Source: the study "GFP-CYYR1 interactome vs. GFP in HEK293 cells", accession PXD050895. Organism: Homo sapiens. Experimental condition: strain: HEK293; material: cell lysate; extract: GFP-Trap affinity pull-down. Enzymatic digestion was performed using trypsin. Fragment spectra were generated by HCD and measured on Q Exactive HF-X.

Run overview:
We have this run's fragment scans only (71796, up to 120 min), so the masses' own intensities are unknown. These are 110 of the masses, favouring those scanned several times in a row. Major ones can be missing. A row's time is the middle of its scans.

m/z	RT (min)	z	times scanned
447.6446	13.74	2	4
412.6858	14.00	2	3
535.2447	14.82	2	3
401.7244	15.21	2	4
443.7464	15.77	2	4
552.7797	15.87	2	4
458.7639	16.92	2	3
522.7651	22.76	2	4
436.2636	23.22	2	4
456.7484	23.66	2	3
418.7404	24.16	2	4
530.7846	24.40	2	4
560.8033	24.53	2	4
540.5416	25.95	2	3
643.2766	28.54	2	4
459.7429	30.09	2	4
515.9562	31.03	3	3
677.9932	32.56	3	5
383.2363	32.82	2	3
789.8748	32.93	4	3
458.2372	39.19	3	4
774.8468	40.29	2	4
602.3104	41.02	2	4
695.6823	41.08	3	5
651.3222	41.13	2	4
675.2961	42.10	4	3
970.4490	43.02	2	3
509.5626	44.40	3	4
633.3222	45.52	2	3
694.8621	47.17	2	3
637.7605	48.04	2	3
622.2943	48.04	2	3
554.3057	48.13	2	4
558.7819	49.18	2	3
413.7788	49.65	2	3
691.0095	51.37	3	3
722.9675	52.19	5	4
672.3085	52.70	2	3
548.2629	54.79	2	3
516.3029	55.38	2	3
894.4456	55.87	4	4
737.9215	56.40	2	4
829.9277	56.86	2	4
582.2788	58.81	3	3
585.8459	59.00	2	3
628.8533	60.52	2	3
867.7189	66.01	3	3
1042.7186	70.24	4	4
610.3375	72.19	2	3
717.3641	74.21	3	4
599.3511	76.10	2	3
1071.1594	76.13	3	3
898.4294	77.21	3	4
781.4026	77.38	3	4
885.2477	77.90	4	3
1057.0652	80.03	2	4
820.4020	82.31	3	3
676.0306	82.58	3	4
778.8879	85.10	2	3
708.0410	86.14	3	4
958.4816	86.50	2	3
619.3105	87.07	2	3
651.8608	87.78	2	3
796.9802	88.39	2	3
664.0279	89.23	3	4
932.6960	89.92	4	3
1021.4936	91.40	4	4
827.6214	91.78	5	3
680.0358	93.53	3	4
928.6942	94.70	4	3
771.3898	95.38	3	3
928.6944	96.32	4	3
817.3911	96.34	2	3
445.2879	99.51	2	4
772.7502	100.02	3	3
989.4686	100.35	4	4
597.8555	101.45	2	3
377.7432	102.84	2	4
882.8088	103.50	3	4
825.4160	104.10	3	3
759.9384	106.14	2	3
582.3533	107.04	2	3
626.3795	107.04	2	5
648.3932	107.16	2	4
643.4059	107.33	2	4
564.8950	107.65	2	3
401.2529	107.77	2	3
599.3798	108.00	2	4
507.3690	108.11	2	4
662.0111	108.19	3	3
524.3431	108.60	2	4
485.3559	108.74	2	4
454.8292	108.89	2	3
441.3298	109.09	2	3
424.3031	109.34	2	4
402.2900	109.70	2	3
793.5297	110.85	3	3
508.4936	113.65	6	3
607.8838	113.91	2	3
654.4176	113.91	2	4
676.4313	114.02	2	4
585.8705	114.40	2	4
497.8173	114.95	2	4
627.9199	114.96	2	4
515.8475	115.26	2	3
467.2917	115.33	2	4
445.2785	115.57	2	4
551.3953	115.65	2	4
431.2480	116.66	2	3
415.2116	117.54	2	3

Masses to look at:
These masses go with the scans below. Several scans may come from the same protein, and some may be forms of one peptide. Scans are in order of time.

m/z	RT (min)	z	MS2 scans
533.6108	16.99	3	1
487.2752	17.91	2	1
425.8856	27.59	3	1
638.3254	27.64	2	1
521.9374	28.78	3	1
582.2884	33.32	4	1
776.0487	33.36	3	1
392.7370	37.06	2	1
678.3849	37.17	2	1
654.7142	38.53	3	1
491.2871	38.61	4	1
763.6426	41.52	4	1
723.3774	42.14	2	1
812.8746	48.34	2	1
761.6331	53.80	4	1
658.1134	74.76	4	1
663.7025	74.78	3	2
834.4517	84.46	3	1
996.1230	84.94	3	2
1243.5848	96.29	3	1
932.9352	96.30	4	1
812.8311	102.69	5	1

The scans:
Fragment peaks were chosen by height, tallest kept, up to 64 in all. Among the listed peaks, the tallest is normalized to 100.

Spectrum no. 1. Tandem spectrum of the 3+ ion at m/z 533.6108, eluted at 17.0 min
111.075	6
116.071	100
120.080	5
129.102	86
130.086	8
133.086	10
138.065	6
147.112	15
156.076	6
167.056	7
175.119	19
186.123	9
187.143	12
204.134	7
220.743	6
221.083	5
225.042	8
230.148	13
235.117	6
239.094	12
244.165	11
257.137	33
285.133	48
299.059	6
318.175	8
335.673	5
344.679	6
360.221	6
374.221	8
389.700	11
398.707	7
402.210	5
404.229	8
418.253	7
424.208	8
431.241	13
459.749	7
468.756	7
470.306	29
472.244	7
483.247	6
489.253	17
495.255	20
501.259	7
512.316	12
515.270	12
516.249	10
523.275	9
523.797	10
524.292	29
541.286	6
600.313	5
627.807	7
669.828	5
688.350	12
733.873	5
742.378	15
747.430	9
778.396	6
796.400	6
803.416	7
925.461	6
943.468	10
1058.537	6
Matched peaks:
ion	m/z
y1	116.07
immonium F	120.08
y2	244.17
a2	257.14
b2	285.13
y6-H2O 2+	344.68
b8-H2O 2+	389.70
b8 2+	398.71
y7 2+	402.21
internal-FGKA	404.23
y9-H2O 2+	472.24
b5-H2O	523.28
b5	541.29
b12 2+	627.81
y6-H2O	688.35
b14 2+	742.38
b8-H2O	778.40
b8	796.40
y7	803.42
y9-H2O	943.47
y10	1058.54
Call: HFGKAPGTPHSHTKP (probable, 85%); or anything else (unlikely, 15%)
From: Large ribosomal subunit protein eL18 (RPL18, Q07020)

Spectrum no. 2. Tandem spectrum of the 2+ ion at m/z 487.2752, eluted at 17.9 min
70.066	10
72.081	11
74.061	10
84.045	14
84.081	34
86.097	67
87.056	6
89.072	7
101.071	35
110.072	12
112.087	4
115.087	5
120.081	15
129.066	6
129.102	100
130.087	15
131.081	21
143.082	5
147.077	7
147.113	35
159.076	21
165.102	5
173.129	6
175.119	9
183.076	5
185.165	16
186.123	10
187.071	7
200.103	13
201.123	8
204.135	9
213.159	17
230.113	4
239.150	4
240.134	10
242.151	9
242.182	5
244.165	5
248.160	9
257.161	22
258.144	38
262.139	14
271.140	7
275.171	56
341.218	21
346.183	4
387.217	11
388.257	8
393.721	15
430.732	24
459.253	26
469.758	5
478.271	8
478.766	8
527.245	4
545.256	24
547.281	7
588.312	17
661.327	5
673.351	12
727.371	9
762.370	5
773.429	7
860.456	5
Matched peaks:
ion	m/z
immonium E-H2O	84.05
immonium K-NH3	84.08
immonium L/I	86.10
immonium N	87.06
immonium R-NH3	112.09
a2	173.13
y1	175.12
b2	201.12
b3-H2O	240.13
b3	258.14
y3	346.18
y7 2+	387.22
y8 2+	430.73
parent-H2O 2+	478.27
parent-NH3 2+	478.77
y5	588.31
y7	773.43
y8	860.46
Call: LSGKEINGR (confident, 99%)
From: Serine/arginine-rich splicing factor 5 (SRSF5, Q13243)
Probable second peptide in the scan: SAAQAAAQTNSNAAGK/3 at m/z 487.57, with y1 147.11, b2 159.08, y2 204.14, b3 230.11, y3 275.17, y6 547.28, y7 661.33, y8 762.37

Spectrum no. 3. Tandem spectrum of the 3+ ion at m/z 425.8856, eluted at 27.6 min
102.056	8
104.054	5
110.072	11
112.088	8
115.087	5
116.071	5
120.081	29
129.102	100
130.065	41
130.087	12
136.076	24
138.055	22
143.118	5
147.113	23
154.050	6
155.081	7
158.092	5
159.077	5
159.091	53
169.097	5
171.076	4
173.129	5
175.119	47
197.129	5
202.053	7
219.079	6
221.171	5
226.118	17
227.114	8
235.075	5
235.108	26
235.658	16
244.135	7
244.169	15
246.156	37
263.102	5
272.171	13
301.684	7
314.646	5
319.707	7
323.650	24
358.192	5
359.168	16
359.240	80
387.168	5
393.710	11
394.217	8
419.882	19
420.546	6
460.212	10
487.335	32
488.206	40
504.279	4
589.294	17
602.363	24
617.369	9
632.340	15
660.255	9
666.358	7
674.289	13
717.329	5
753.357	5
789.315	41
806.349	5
Matched peaks:
ion	m/z
immonium E	102.06
immonium R-NH3	112.09
y1-NH3	158.09
immonium W	159.09
y1	175.12
b2-NH3	227.11
y4-NH3 2+	235.66
y4 2+	244.17
y2	246.16
y5 2+	301.68
b3	359.17
y3	359.24
parent-H2O 3+	419.88
a4	460.21
y4	487.34
b4	488.21
y5	602.36
b5	674.29
b6	789.32
Call: SRDEWDKLAR (confident, 99%)
From: AMP deaminase 2 (AMPD2, Q01433)

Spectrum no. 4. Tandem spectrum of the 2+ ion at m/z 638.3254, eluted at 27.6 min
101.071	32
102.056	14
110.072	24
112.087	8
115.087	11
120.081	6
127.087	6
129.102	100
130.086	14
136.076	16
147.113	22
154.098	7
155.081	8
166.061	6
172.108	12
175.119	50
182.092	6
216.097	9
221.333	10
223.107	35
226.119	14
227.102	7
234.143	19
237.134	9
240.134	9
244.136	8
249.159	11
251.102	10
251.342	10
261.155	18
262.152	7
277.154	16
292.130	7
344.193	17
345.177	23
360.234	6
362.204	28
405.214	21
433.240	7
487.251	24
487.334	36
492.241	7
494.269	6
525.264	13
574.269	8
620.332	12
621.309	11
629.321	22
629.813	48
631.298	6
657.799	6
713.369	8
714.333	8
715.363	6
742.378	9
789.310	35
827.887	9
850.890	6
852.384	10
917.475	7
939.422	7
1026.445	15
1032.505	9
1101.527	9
The same neutral mass as scan 3, in a different charge state and at about the same time. The peaks in common include scan 3's b6, y1 and y4.
Matched peaks:
ion	m/z
immonium E	102.06
immonium R-NH3	112.09
y1	175.12
b2	244.14
y4	487.33
parent-H2O 2+	629.32
parent-NH3 2+	629.81
b6	789.31
y7	917.48
y8	1032.51
b9	1101.53
Call: SRDEWDKLAR (probable, 90%)
From: AMP deaminase 2 (AMPD2, Q01433)

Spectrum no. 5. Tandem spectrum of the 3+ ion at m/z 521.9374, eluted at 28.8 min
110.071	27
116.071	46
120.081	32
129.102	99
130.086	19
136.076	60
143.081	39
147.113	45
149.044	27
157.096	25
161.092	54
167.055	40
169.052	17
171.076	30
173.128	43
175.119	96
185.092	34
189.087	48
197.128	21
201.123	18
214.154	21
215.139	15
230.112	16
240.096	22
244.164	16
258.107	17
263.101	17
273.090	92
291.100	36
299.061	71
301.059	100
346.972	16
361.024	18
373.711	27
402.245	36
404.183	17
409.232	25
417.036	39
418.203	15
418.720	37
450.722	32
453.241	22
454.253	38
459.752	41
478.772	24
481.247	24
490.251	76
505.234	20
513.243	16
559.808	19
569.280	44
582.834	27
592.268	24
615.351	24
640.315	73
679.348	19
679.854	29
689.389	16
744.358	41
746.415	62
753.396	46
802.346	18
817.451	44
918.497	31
Matched peaks:
ion	m/z
a2	161.09
b2-H2O	171.08
y1	175.12
b2	189.09
internal-TAG	230.11
y7 2+	373.71
y8 2+	409.23
y9 2+	459.75
y11 2+	559.81
y5-NH3	615.35
y13-H2O 2+	679.35
y13-NH3 2+	679.85
y6	689.39
y7	746.42
y8	817.45
y9	918.50
Call: STQESLTAGGTDLKR (confident, 99%)
From: Leucine-rich repeat-containing protein 41 (LRRC41, Q15345)

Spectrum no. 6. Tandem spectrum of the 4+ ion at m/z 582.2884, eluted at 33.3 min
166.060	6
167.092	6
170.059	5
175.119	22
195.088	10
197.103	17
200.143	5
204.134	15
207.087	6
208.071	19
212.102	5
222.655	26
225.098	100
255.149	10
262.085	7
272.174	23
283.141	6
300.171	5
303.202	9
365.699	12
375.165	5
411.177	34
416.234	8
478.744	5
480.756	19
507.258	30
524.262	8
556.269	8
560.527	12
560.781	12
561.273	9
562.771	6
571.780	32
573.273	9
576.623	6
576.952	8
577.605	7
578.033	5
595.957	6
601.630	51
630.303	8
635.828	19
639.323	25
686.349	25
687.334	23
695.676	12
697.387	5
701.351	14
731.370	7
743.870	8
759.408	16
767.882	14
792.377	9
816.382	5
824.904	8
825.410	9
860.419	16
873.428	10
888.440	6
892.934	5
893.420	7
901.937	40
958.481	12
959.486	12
Matched peaks:
ion	m/z
y1	175.12
a2	197.10
b2-H2O	207.09
internal-PN	212.10
y3 2+	222.66
b2	225.10
internal-WL-CO	272.17
internal-WL	300.17
y6 2+	365.70
internal-PNY	375.17
b3	411.18
y8 2+	478.74
y9 2+	507.26
b4	524.26
y19 4+	560.53
y19 4+ iso1	560.78
y10-H2O 2+	562.77
y10 2+	571.78
parent-NH3 4+	578.03
y16 3+	601.63
y11 2+	635.83
y17 3+	639.32
y12 2+	686.35
y18 3+	701.35
y13 2+	767.88
b7	792.38
y14-NH3 2+	816.38
y14 2+	824.90
y14 2+ iso1	825.41
y15 2+	873.43
y16-H2O 2+	892.93
y16-NH3 2+	893.42
y16 2+	901.94
y17 2+	958.48
Call: SHWLGPNYTKEGPEGNDIRR (confident, 99%)
From: AMP deaminase 2 (AMPD2, Q01433)

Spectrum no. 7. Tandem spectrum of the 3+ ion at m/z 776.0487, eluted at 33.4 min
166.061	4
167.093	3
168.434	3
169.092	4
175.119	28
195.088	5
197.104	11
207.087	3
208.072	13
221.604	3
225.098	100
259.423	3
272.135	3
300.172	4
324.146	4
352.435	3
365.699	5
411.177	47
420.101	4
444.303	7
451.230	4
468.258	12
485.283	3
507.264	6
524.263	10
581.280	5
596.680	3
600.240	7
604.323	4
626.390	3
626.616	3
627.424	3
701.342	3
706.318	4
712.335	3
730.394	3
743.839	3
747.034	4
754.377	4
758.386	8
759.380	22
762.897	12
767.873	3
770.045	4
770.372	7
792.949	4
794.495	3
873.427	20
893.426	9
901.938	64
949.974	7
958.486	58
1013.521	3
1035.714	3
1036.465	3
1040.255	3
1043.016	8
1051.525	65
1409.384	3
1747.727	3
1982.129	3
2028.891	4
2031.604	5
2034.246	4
The same neutral mass as scan 6, in a different charge state and at about the same time. Shared peaks include that scan's b4, y1, y6 2+, y9 2+, y13 2+, y15 2+, y16 2+ and y17 2+.
Matched peaks:
ion	m/z
y1	175.12
a2	197.10
b2-H2O	207.09
b2	225.10
internal-WL	300.17
internal-HW	324.15
y6 2+	365.70
b3	411.18
y3	444.30
y9 2+	507.26
b4	524.26
b5	581.28
y6	730.39
y19 3+	747.03
y13-NH3 2+	759.38
y13 2+	767.87
parent-H2O 3+	770.05
parent-NH3 3+	770.37
y15 2+	873.43
y16-NH3 2+	893.43
y16 2+	901.94
y17-NH3 2+	949.97
y17 2+	958.49
y9	1013.52
y18-NH3 2+	1043.02
y18 2+	1051.53
Call: SHWLGPNYTKEGPEGNDIRR (probable, 90%)
From: AMP deaminase 2 (AMPD2, Q01433)

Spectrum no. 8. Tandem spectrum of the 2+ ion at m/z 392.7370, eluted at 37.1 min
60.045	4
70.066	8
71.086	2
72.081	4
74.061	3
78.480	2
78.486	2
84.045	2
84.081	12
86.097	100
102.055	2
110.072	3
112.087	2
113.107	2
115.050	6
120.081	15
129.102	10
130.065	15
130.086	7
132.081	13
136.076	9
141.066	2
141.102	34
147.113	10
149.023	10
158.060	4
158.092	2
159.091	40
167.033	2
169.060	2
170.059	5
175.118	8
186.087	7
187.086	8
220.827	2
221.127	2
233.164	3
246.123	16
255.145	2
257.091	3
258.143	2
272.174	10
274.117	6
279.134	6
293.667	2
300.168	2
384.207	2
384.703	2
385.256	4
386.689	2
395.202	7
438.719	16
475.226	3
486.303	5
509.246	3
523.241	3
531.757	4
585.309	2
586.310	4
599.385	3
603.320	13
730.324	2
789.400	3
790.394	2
Matched peaks:
ion	m/z
immonium P	70.07
immonium T	74.06
immonium L/I	86.10
immonium R-NH3	112.09
a2	158.09
b2-NH3	169.06
y1	175.12
b2	186.09
y2-NH3	255.15
y2	272.17
y3	385.26
y4	486.30
y5	599.39
Call: ANLTLPR (confident, 98%)
From: Asparagine synthetase domain-containing protein 1 (ASNSD1, Q9NWL6)

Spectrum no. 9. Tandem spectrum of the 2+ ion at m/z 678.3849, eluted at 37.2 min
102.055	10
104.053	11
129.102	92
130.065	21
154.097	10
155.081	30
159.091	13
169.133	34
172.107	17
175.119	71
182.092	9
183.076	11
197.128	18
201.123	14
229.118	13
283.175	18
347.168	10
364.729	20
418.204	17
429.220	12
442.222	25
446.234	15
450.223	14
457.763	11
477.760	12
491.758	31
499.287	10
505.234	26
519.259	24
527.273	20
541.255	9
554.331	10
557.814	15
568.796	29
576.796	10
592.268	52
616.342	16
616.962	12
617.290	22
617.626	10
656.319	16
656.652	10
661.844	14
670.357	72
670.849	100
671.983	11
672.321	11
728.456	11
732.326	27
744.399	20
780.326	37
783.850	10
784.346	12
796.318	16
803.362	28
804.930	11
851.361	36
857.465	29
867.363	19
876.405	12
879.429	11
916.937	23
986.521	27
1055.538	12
Matched peaks:
ion	m/z
immonium E	102.06
y1	175.12
y4	446.23
b5	499.29
y10 2+	557.81
y6	616.34
y7	744.40
y9	986.52
Call: AGLKELQAVSPSR (probable, 90%)
From: Asparagine synthetase domain-containing protein 1 (ASNSD1, Q9NWL6)

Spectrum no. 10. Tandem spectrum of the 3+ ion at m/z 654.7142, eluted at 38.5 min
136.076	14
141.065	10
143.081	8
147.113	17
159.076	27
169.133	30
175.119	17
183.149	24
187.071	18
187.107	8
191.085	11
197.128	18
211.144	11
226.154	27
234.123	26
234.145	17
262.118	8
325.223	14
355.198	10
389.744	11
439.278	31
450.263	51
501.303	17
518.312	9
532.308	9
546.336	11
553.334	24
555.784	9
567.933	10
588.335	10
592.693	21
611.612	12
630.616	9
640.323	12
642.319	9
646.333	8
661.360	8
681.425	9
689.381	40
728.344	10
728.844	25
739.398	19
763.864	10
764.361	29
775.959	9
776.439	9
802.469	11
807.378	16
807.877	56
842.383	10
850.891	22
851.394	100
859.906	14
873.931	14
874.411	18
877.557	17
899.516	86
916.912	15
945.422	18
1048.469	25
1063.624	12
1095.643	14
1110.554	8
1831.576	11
Matched peaks:
ion	m/z
y1	147.11
a2	159.08
b2	187.07
y2	234.15
internal-VKP	325.22
internal-EPK	355.20
y9 2+	450.26
y5	501.30
b10 2+	532.31
internal-PKEVV	553.33
y6	588.34
y17 3+	592.69
b6	640.32
internal-PKEVVK	681.43
y7	689.38
b7	739.40
y15 2+	775.96
y8	802.47
y9	899.52
b10	1063.62
y11	1095.64
Call: GEPKEVVKPVPITSPAVSK (confident, 99%)
From: PDZ and LIM domain protein 5 (PDLIM5, Q96HC4)

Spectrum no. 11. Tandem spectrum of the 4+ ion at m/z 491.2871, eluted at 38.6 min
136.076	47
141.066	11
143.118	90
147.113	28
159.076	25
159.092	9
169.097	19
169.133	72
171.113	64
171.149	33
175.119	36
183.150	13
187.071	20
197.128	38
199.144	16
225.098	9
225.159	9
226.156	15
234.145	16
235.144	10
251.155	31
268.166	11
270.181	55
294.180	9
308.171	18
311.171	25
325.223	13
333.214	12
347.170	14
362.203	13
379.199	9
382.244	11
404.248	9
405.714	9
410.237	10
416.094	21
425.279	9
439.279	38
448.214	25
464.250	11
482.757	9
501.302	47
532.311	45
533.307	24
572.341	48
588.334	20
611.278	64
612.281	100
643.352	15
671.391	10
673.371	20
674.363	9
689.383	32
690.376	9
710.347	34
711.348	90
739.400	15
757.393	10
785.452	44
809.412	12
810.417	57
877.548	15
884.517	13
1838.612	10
The same neutral mass as scan 10, in a different charge state and at about the same time. The peaks in common include that scan's b2, b7, b10 2+, y1, y2, y5, y6 and y7.
Matched peaks:
ion	m/z
y1	147.11
a2	159.08
b2	187.07
y2	234.15
y5 2+	251.16
internal-PAV	268.17
internal-PVP	294.18
internal-VKP	325.22
y3	333.21
y4	404.25
y5	501.30
b10 2+	532.31
y6	588.33
y7	689.38
b7	739.40
Call: GEPKEVVKPVPITSPAVSK (confident, 99%)
From: PDZ and LIM domain protein 5 (PDLIM5, Q96HC4)
Probable second peptide in the scan: GIVVYTGDR/2 at m/z 490.26, with b2 171.11, y1 175.12, b3 270.18, y3 347.17, y4 448.21, y5 611.28, y6 710.35, y7 809.41

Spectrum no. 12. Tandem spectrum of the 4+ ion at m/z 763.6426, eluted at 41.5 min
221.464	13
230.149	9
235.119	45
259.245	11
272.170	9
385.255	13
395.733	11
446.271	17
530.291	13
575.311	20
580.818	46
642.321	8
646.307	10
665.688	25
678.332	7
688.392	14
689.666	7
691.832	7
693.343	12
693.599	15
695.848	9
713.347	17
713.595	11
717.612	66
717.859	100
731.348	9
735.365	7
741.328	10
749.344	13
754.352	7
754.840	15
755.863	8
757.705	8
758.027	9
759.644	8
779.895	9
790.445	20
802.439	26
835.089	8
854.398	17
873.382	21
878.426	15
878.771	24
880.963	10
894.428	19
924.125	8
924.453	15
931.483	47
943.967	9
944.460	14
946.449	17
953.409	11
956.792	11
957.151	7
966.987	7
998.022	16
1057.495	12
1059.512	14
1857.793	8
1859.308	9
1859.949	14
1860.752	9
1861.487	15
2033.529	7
Matched peaks:
ion	m/z
y4	446.27
y9 2+	530.29
y5	575.31
y10 2+	580.82
b12 2+	646.31
y18 3+	665.69
b6	678.33
y6	688.39
y25 4+	693.34
y25 4+ iso1	693.60
y26 4+	717.61
y26 4+ iso1	717.86
y27 4+	735.37
y14-H2O 2+	779.90
y7	802.44
y24 3+	878.43
y16 2+	880.96
y25 3+	924.13
y25 3+ iso1	924.45
y8	931.48
b18 2+	946.45
y18 2+	998.02
b10	1057.50
Call: LAPHMQNAGHPHALSTLDTKENLEGTLR (probable, 90%)
From: LIM domain kinase 2 (LIMK2, P53671)

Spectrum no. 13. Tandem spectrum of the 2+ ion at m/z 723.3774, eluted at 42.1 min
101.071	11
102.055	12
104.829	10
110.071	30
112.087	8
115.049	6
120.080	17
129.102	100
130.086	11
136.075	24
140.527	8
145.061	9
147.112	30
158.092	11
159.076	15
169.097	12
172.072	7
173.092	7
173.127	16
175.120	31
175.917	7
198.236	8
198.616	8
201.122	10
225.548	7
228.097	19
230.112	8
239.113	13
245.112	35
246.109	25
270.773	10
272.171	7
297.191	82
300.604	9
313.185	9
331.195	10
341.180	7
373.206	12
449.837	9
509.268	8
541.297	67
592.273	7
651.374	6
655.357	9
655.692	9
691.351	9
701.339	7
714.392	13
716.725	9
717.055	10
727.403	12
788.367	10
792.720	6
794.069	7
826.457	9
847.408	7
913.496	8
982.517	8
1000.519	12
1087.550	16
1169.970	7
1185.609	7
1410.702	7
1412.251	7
Matched peaks:
ion	m/z
immonium E	102.06
b2	159.08
b3-H2O	228.10
y2	245.11
b3	246.11
internal-PAK	297.19
b4-H2O	341.18
y3	373.21
y5	541.30
b8-H2O	701.34
y7	727.40
b9-H2O	788.37
y8	826.46
y9	913.50
y10-H2O	982.52
y10	1000.52
y11	1087.55
Call: TGSISSSVSVPAKPE (confident, 99%)
From: Zinc finger CCCH domain-containing protein 14 (ZC3H14, Q6PJT7)

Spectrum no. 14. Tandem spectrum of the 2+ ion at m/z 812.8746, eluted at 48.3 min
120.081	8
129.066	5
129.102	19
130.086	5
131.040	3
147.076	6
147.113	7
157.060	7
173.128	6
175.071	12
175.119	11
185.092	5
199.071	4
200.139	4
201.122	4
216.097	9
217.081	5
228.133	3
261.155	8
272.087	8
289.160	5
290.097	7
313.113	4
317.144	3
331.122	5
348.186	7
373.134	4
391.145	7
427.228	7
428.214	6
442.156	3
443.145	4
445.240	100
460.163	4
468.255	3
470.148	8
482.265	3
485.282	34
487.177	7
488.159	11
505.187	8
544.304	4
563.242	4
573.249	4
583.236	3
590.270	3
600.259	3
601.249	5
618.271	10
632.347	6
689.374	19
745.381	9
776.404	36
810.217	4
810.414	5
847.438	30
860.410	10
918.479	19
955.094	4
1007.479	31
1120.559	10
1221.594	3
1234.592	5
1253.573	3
Matched peaks:
ion	m/z
immonium F	120.08
y1-H2O	129.10
y1-NH3	130.09
a2	147.08
y1	147.11
b2-H2O	157.06
b2	175.07
internal-PS	185.09
internal-DT-H2O	199.07
internal-NI-CO	200.14
internal-TN	216.10
internal-DT	217.08
internal-NI	228.13
y2	261.16
b3-H2O	272.09
b3	290.10
internal-DTN-H2O	313.11
internal-DTN	331.12
y3	348.19
b4-H2O	373.13
b4	391.15
y4-H2O	427.23
y4-NH3	428.21
y4	445.24
b5-H2O	487.18
b5-NH3	488.16
b5	505.19
y5	544.30
b6-H2O	600.26
b6-NH3	601.25
b6	618.27
y7	745.38
y8	860.41
y9	1007.48
y10	1120.56
y11	1234.59
Call: SSDTNIFDSNVPSNK (confident, 99%)
From: Zinc finger CCCH domain-containing protein 14 (ZC3H14, Q6PJT7)

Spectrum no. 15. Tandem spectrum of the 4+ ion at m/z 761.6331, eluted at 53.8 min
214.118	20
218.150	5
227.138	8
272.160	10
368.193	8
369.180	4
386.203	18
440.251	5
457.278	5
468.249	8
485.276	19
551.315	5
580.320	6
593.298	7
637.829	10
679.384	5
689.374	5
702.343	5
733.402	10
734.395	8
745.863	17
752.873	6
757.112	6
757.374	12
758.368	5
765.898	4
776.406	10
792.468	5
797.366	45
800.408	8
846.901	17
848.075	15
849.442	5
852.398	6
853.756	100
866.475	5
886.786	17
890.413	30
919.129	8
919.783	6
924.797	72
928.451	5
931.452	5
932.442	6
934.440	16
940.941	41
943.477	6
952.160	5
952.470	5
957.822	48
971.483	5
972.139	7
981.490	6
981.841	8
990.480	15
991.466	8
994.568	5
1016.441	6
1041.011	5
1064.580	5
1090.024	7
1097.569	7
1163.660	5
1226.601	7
Matched peaks:
ion	m/z
internal-VN	214.12
b3	272.16
b4-H2O	368.19
b4-NH3	369.18
b4	386.20
a5	457.28
b5-NH3	468.25
b5	485.28
internal-PRQPT	580.32
y11 2+	637.83
internal-PRQPTV	679.38
y12 2+	702.34
y13 2+	745.86
parent-NH3 4+	757.37
y14 2+	797.37
y15 2+	846.90
b8-NH3	849.44
y23 3+	853.76
b8	866.48
y24 3+	886.79
y16 2+	890.41
y25 3+	924.80
y17-NH3 2+	932.44
y17 2+	940.94
y26 3+	957.82
y27 3+	981.49
y18 2+	990.48
y19 2+	1041.01
b10	1064.58
b11	1163.66
Call: TAVNVPRQPTVTSVCSETSQELAEGQRR (confident, 99%)
From: PDZ and LIM domain protein 5 (PDLIM5, Q96HC4)

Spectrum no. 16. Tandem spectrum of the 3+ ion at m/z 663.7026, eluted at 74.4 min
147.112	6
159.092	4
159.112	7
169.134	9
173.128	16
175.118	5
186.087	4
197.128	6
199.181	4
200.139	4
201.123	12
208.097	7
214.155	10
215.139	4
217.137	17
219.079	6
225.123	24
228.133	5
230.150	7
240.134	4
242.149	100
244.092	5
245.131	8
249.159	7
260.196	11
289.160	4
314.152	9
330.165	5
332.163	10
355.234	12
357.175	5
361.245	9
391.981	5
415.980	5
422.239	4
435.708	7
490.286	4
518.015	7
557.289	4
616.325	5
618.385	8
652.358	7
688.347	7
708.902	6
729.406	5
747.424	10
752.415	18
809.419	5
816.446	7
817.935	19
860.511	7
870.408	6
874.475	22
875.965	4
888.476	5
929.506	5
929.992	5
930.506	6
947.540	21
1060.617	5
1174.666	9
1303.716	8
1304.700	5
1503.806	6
Matched peaks:
ion	m/z
internal-SL-CO	173.13
internal-NL-CO	200.14
internal-SL	201.12
a2	214.16
internal-IM-CO	217.14
internal-MS	219.08
b2-NH3	225.12
internal-NL	228.13
internal-TK	230.15
b2	242.15
internal-EN	244.09
internal-IM	245.13
y2	260.20
internal-IMS-H2O	314.15
internal-SLE	330.17
internal-IMS	332.16
b3	355.23
internal-LEN	357.18
y3	361.25
y4	490.29
y5	618.39
y11 2+	652.36
y12 2+	708.90
y6-H2O	729.41
y6	747.42
y13 2+	752.42
y14-NH3 2+	809.42
y14 2+	817.94
y7	860.51
y15 2+	874.48
b16 2+	929.51
y16-NH3 2+	929.99
y8-NH3	930.51
y8	947.54
y9	1060.62
y10	1174.67
y11	1303.72
Call: LQIMSLENLSIEKETKL (confident, 99%)
From: Asparagine synthetase domain-containing protein 1 (ASNSD1, Q9NWL6)

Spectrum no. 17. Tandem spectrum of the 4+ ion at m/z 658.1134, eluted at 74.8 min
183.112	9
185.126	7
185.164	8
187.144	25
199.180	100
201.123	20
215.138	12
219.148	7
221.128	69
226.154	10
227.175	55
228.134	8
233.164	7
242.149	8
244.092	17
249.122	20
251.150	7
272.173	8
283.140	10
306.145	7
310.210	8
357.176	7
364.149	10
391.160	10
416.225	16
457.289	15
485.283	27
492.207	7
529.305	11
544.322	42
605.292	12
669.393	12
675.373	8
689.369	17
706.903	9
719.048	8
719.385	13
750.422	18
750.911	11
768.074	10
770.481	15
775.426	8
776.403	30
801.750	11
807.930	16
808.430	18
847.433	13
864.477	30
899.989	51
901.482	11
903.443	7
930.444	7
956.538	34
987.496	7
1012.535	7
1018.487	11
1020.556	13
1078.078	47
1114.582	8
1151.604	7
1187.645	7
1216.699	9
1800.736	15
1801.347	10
Matched peaks:
ion	m/z
internal-TV-H2O	183.11
internal-LA	185.13
internal-LT-CO	187.14
a2	199.18
internal-TV	201.12
internal-LT	215.14
internal-TF-CO	221.13
internal-PK	226.15
b2	227.18
internal-QL	242.15
internal-DQ	244.09
internal-TF	249.12
b3-H2O	310.21
internal-DQL	357.18
internal-TFD	364.15
internal-FDQ	391.16
y4	457.29
internal-TFDQ	492.21
y5	544.32
y14 2+	706.90
y21 3+	719.05
y21 3+ iso1	719.39
b14 2+	750.42
y22 3+	768.07
y7	770.48
y23 3+	801.75
y16 2+	807.93
y16 2+ iso1	808.43
y17 2+	864.48
y18 2+	899.99
y19 2+	956.54
y20 2+	1020.56
y21 2+	1078.08
y22 2+	1151.60
y12	1187.65
Call: ILTFDQLALDSPKGCGTVLLSGPRK (confident, 99%)
From: Large ribosomal subunit protein eL18 (RPL18, Q07020)

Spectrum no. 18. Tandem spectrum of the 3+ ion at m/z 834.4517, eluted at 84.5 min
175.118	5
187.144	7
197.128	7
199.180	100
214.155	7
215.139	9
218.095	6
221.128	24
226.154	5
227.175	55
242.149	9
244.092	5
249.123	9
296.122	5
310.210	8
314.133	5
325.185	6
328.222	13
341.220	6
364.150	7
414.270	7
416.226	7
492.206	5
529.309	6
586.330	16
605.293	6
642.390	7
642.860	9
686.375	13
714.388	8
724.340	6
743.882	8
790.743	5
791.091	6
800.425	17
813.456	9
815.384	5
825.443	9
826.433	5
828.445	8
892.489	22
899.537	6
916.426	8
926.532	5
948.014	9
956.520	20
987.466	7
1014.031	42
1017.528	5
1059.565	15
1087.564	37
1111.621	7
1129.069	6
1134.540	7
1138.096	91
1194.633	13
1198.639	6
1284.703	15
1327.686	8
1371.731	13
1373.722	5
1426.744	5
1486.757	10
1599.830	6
Compared with scan 17, the neutral mass is about 128.09 Da lighter. Shared peaks include that scan's b2. Shifted by that mass, divided by the ion's charge: scan 17's y5 to 416.23 (y4 here), y7 to 642.39 (y6 here), y12 to 1059.57 (y11 here), y14 2+ to 642.86 (y13 2+ here), y16 2+ to 743.88 (y15 2+ here).
Matched peaks:
ion	m/z
y1	175.12
internal-LT-CO	187.14
internal-LT-H2O	197.13
a2	199.18
internal-QL-CO	214.16
internal-LT	215.14
internal-TF-CO	221.13
internal-PK	226.15
b2	227.18
internal-QL	242.15
internal-DQ	244.09
internal-TF	249.12
b3-H2O	310.21
b3	328.22
internal-TFD	364.15
y4	416.23
internal-TFDQ	492.21
y5	529.31
y6	642.39
y13 2+	642.86
y14 2+	686.38
y15 2+	743.88
y16 2+	800.43
b7-H2O	813.46
parent-H2O 3+	828.45
y18 2+	892.49
y9	899.54
y19-NH3 2+	948.01
y19 2+	956.52
y20 2+	1014.03
y11	1059.57
y21 2+	1087.56
y22-H2O 2+	1129.07
y22 2+	1138.10
y23 2+	1194.63
y13	1284.70
y14	1371.73
y15	1486.76
y16	1599.83
Call: ILTFDQLALDSPKGCGTVLLSGPR (confident, 99%)
From: Large ribosomal subunit protein eL18 (RPL18, Q07020)

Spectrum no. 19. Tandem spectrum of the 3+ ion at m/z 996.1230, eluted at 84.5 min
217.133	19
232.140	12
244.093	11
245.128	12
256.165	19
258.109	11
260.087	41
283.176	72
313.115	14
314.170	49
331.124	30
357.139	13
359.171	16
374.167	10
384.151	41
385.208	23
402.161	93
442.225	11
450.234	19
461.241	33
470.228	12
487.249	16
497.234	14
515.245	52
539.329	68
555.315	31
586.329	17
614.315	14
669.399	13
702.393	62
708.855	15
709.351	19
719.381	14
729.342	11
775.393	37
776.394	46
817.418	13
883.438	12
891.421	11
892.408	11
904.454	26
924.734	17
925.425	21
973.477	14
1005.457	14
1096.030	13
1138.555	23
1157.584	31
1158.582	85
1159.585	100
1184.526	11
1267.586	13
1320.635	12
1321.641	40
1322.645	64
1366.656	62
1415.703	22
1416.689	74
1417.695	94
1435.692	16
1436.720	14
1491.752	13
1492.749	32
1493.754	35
Matched peaks:
ion	m/z
b3-H2O	313.12
b3	331.12
b6	614.32
b7	729.34
b20 2+	1005.46
Call: DSQGLLDSSLM[+15.9949]ASGTASRSEDEESLAGQK picked at isotope +1 (possible, 50%); or anything else (possible, 50%)
From: Microspherule protein 1 (MCRS1, Q96EZ8), if the peptide is right

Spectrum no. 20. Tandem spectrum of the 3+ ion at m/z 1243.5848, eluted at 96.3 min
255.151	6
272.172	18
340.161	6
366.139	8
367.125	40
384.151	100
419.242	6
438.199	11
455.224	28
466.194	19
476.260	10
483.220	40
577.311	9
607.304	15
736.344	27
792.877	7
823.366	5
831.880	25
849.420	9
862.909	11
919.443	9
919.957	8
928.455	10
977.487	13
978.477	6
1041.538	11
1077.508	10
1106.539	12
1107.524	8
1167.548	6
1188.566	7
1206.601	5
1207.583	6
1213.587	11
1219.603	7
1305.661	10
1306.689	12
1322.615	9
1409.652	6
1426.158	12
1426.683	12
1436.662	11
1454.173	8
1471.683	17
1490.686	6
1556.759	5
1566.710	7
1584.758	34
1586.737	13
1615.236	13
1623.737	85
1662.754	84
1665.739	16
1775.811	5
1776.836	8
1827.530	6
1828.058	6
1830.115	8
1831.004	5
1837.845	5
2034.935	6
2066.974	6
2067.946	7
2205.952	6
Matched peaks:
ion	m/z
y2	272.17
internal-PGNA	340.16
b4-H2O	366.14
b4-NH3	367.13
b4	384.15
y3	419.24
a5	455.22
b5-NH3	466.19
y4	476.26
b5	483.22
y5	607.30
y6	736.34
y14-NH3 2+	823.37
y14 2+	831.88
y7	849.42
y8	977.49
y9	1106.54
y21-H2O 2+	1207.58
y10	1219.60
y11	1322.62
y12	1436.66
y26 2+	1454.17
y29-NH3 2+	1566.71
y30-NH3 2+	1615.24
y30 2+	1623.74
y14	1662.75
y15	1775.81
b21	2066.97
y19	2205.95
Call: DNPGVPGNAGPPSHIIGDEEIPENCLEQLEMGFPR (confident, 99%)
From: Leucine-rich repeat-containing protein 41 (LRRC41, Q15345)

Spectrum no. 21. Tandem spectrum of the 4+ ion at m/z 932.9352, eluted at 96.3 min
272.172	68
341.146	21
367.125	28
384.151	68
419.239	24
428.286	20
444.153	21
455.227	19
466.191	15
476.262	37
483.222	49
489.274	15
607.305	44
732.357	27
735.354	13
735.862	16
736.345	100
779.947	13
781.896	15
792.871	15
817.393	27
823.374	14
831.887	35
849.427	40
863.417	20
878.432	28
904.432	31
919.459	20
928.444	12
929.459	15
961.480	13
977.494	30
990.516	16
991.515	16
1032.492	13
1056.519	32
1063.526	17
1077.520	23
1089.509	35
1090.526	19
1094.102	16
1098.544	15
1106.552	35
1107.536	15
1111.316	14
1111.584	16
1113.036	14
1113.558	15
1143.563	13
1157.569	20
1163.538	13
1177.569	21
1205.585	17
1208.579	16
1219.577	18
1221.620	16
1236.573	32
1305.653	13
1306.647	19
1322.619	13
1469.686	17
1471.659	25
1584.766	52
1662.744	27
The same neutral mass as scan 20, in a different charge state and at about the same time. Shared peaks include that scan's y4, y5, y6, y7, y8, y11, y14 and y14 2+.
Matched peaks:
ion	m/z
y2	272.17
internal-PEN	341.15
b4-NH3	367.13
b4	384.15
y3	419.24
internal-PENC	444.15
a5	455.23
b5-NH3	466.19
y4	476.26
b5	483.22
y5	607.31
y6	736.35
b17-H2O 2+	781.90
y14-NH3 2+	823.37
y14 2+	831.89
y7	849.43
b19-NH3 2+	904.43
parent-H2O 4+	928.44
y8	977.49
y9-NH3	1089.51
y11	1322.62
y14	1662.74
Call: DNPGVPGNAGPPSHIIGDEEIPENCLEQLEMGFPR (probable, 90%)
From: Leucine-rich repeat-containing protein 41 (LRRC41, Q15345)

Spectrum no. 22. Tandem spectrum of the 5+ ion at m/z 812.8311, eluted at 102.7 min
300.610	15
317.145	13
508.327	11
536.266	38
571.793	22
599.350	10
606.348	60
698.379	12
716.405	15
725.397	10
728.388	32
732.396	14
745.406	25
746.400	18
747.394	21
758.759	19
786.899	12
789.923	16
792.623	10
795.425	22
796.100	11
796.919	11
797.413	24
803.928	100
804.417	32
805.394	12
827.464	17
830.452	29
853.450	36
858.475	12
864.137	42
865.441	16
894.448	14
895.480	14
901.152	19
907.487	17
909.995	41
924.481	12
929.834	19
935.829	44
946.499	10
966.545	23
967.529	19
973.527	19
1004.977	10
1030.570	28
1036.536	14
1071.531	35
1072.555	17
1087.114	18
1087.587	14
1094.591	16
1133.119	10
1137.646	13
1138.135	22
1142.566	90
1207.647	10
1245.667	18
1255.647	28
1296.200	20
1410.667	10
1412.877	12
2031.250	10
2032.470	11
Matched peaks:
ion	m/z
internal-SQT	317.15
b9 2+	536.27
b10 2+	571.79
b5	599.35
y10 2+	606.35
b6	728.39
y12 2+	732.40
y19 3+	758.76
y34 5+	792.62
y13 2+	796.92
b7	827.46
y21 3+	830.45
y14 2+	853.45
y22 3+	864.14
y15 2+	910.00
y24 3+	935.83
y16 2+	966.55
y25 3+	973.53
y17 2+	1030.57
b9	1071.53
y18 2+	1087.11
y19 2+	1137.65
b10	1142.57
b11	1255.65
Call: TLRVEEVEDAISQTSQTLQLLIEHDPVSQRLDQLR (confident, 99%)
From: LIM domain kinase 2 (LIMK2, P53671)

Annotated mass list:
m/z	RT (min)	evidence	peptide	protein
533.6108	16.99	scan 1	HFGKAPGTPHSHTKP	RPL18
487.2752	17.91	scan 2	LSGKEINGR	SRSF5
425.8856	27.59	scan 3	SRDEWDKLAR	AMPD2
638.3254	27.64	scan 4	SRDEWDKLAR	AMPD2
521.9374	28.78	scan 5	STQESLTAGGTDLKR	LRRC41
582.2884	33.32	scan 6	SHWLGPNYTKEGPEGNDIRR	AMPD2
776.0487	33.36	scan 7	SHWLGPNYTKEGPEGNDIRR	AMPD2
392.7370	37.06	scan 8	ANLTLPR	ASNSD1
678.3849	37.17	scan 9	AGLKELQAVSPSR	ASNSD1
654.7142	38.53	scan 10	GEPKEVVKPVPITSPAVSK	PDLIM5
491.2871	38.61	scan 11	GEPKEVVKPVPITSPAVSK	PDLIM5
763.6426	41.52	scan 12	LAPHMQNAGHPHALSTLDTKENLEGTLR	LIMK2
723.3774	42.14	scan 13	TGSISSSVSVPAKPE	ZC3H14
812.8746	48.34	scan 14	SSDTNIFDSNVPSNK	ZC3H14
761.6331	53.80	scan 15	TAVNVPRQPTVTSVCSETSQELAEGQRR	PDLIM5
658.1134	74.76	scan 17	ILTFDQLALDSPKGCGTVLLSGPRK	RPL18
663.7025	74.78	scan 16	LQIMSLENLSIEKETKL	ASNSD1
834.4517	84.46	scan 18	ILTFDQLALDSPKGCGTVLLSGPR	RPL18
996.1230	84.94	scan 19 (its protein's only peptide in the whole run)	DSQGLLDSSLM[+15.9949]ASGTASRSEDEESLAGQK picked at isotope +1 (uncertain)	MCRS1, if the peptide is right (rests on one peptide)
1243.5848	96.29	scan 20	DNPGVPGNAGPPSHIIGDEEIPENCLEQLEMGFPR	LRRC41
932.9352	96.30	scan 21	DNPGVPGNAGPPSHIIGDEEIPENCLEQLEMGFPR	LRRC41
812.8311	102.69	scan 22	TLRVEEVEDAISQTSQTLQLLIEHDPVSQRLDQLR	LIMK2

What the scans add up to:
- Scans 1, 17 and 18: 3 peptides of Large ribosomal subunit protein eL18 (RPL18, Q07020). These scans cover residues 120-144 and 151-165 of its 188 residues.
- Scans 3, 4, 6 and 7: 2 peptides of AMP deaminase 2 (AMPD2, Q01433). These scans cover residues 493-502 and 759-778 of its 825 residues.
- Scans 5, 20 and 21: 2 peptides of Leucine-rich repeat-containing protein 41 (LRRC41, Q15345). These scans cover residues 326-340 and 564-598 of its 812 residues.
- Scans 8, 9 and 16: 3 peptides of Asparagine synthetase domain-containing protein 1 (ASNSD1, Q9NWL6). These scans cover residues 411-423, 570-576 and 627-643 of its 643 residues.
- Scans 10, 11 and 15: 2 peptides of PDZ and LIM domain protein 5 (PDLIM5, Q96HC4). These scans cover residues 98-116 and 199-226 of its 596 residues.
- Scans 12 and 22: 2 peptides of LIM domain kinase 2 (LIMK2, P53671). These scans cover residues 214-248 and 253-280 of its 638 residues.
- Scans 13 and 14: 2 peptides of Zinc finger CCCH domain-containing protein 14 (ZC3H14, Q6PJT7). These scans cover residues 85-99 and 325-339 of its 736 residues.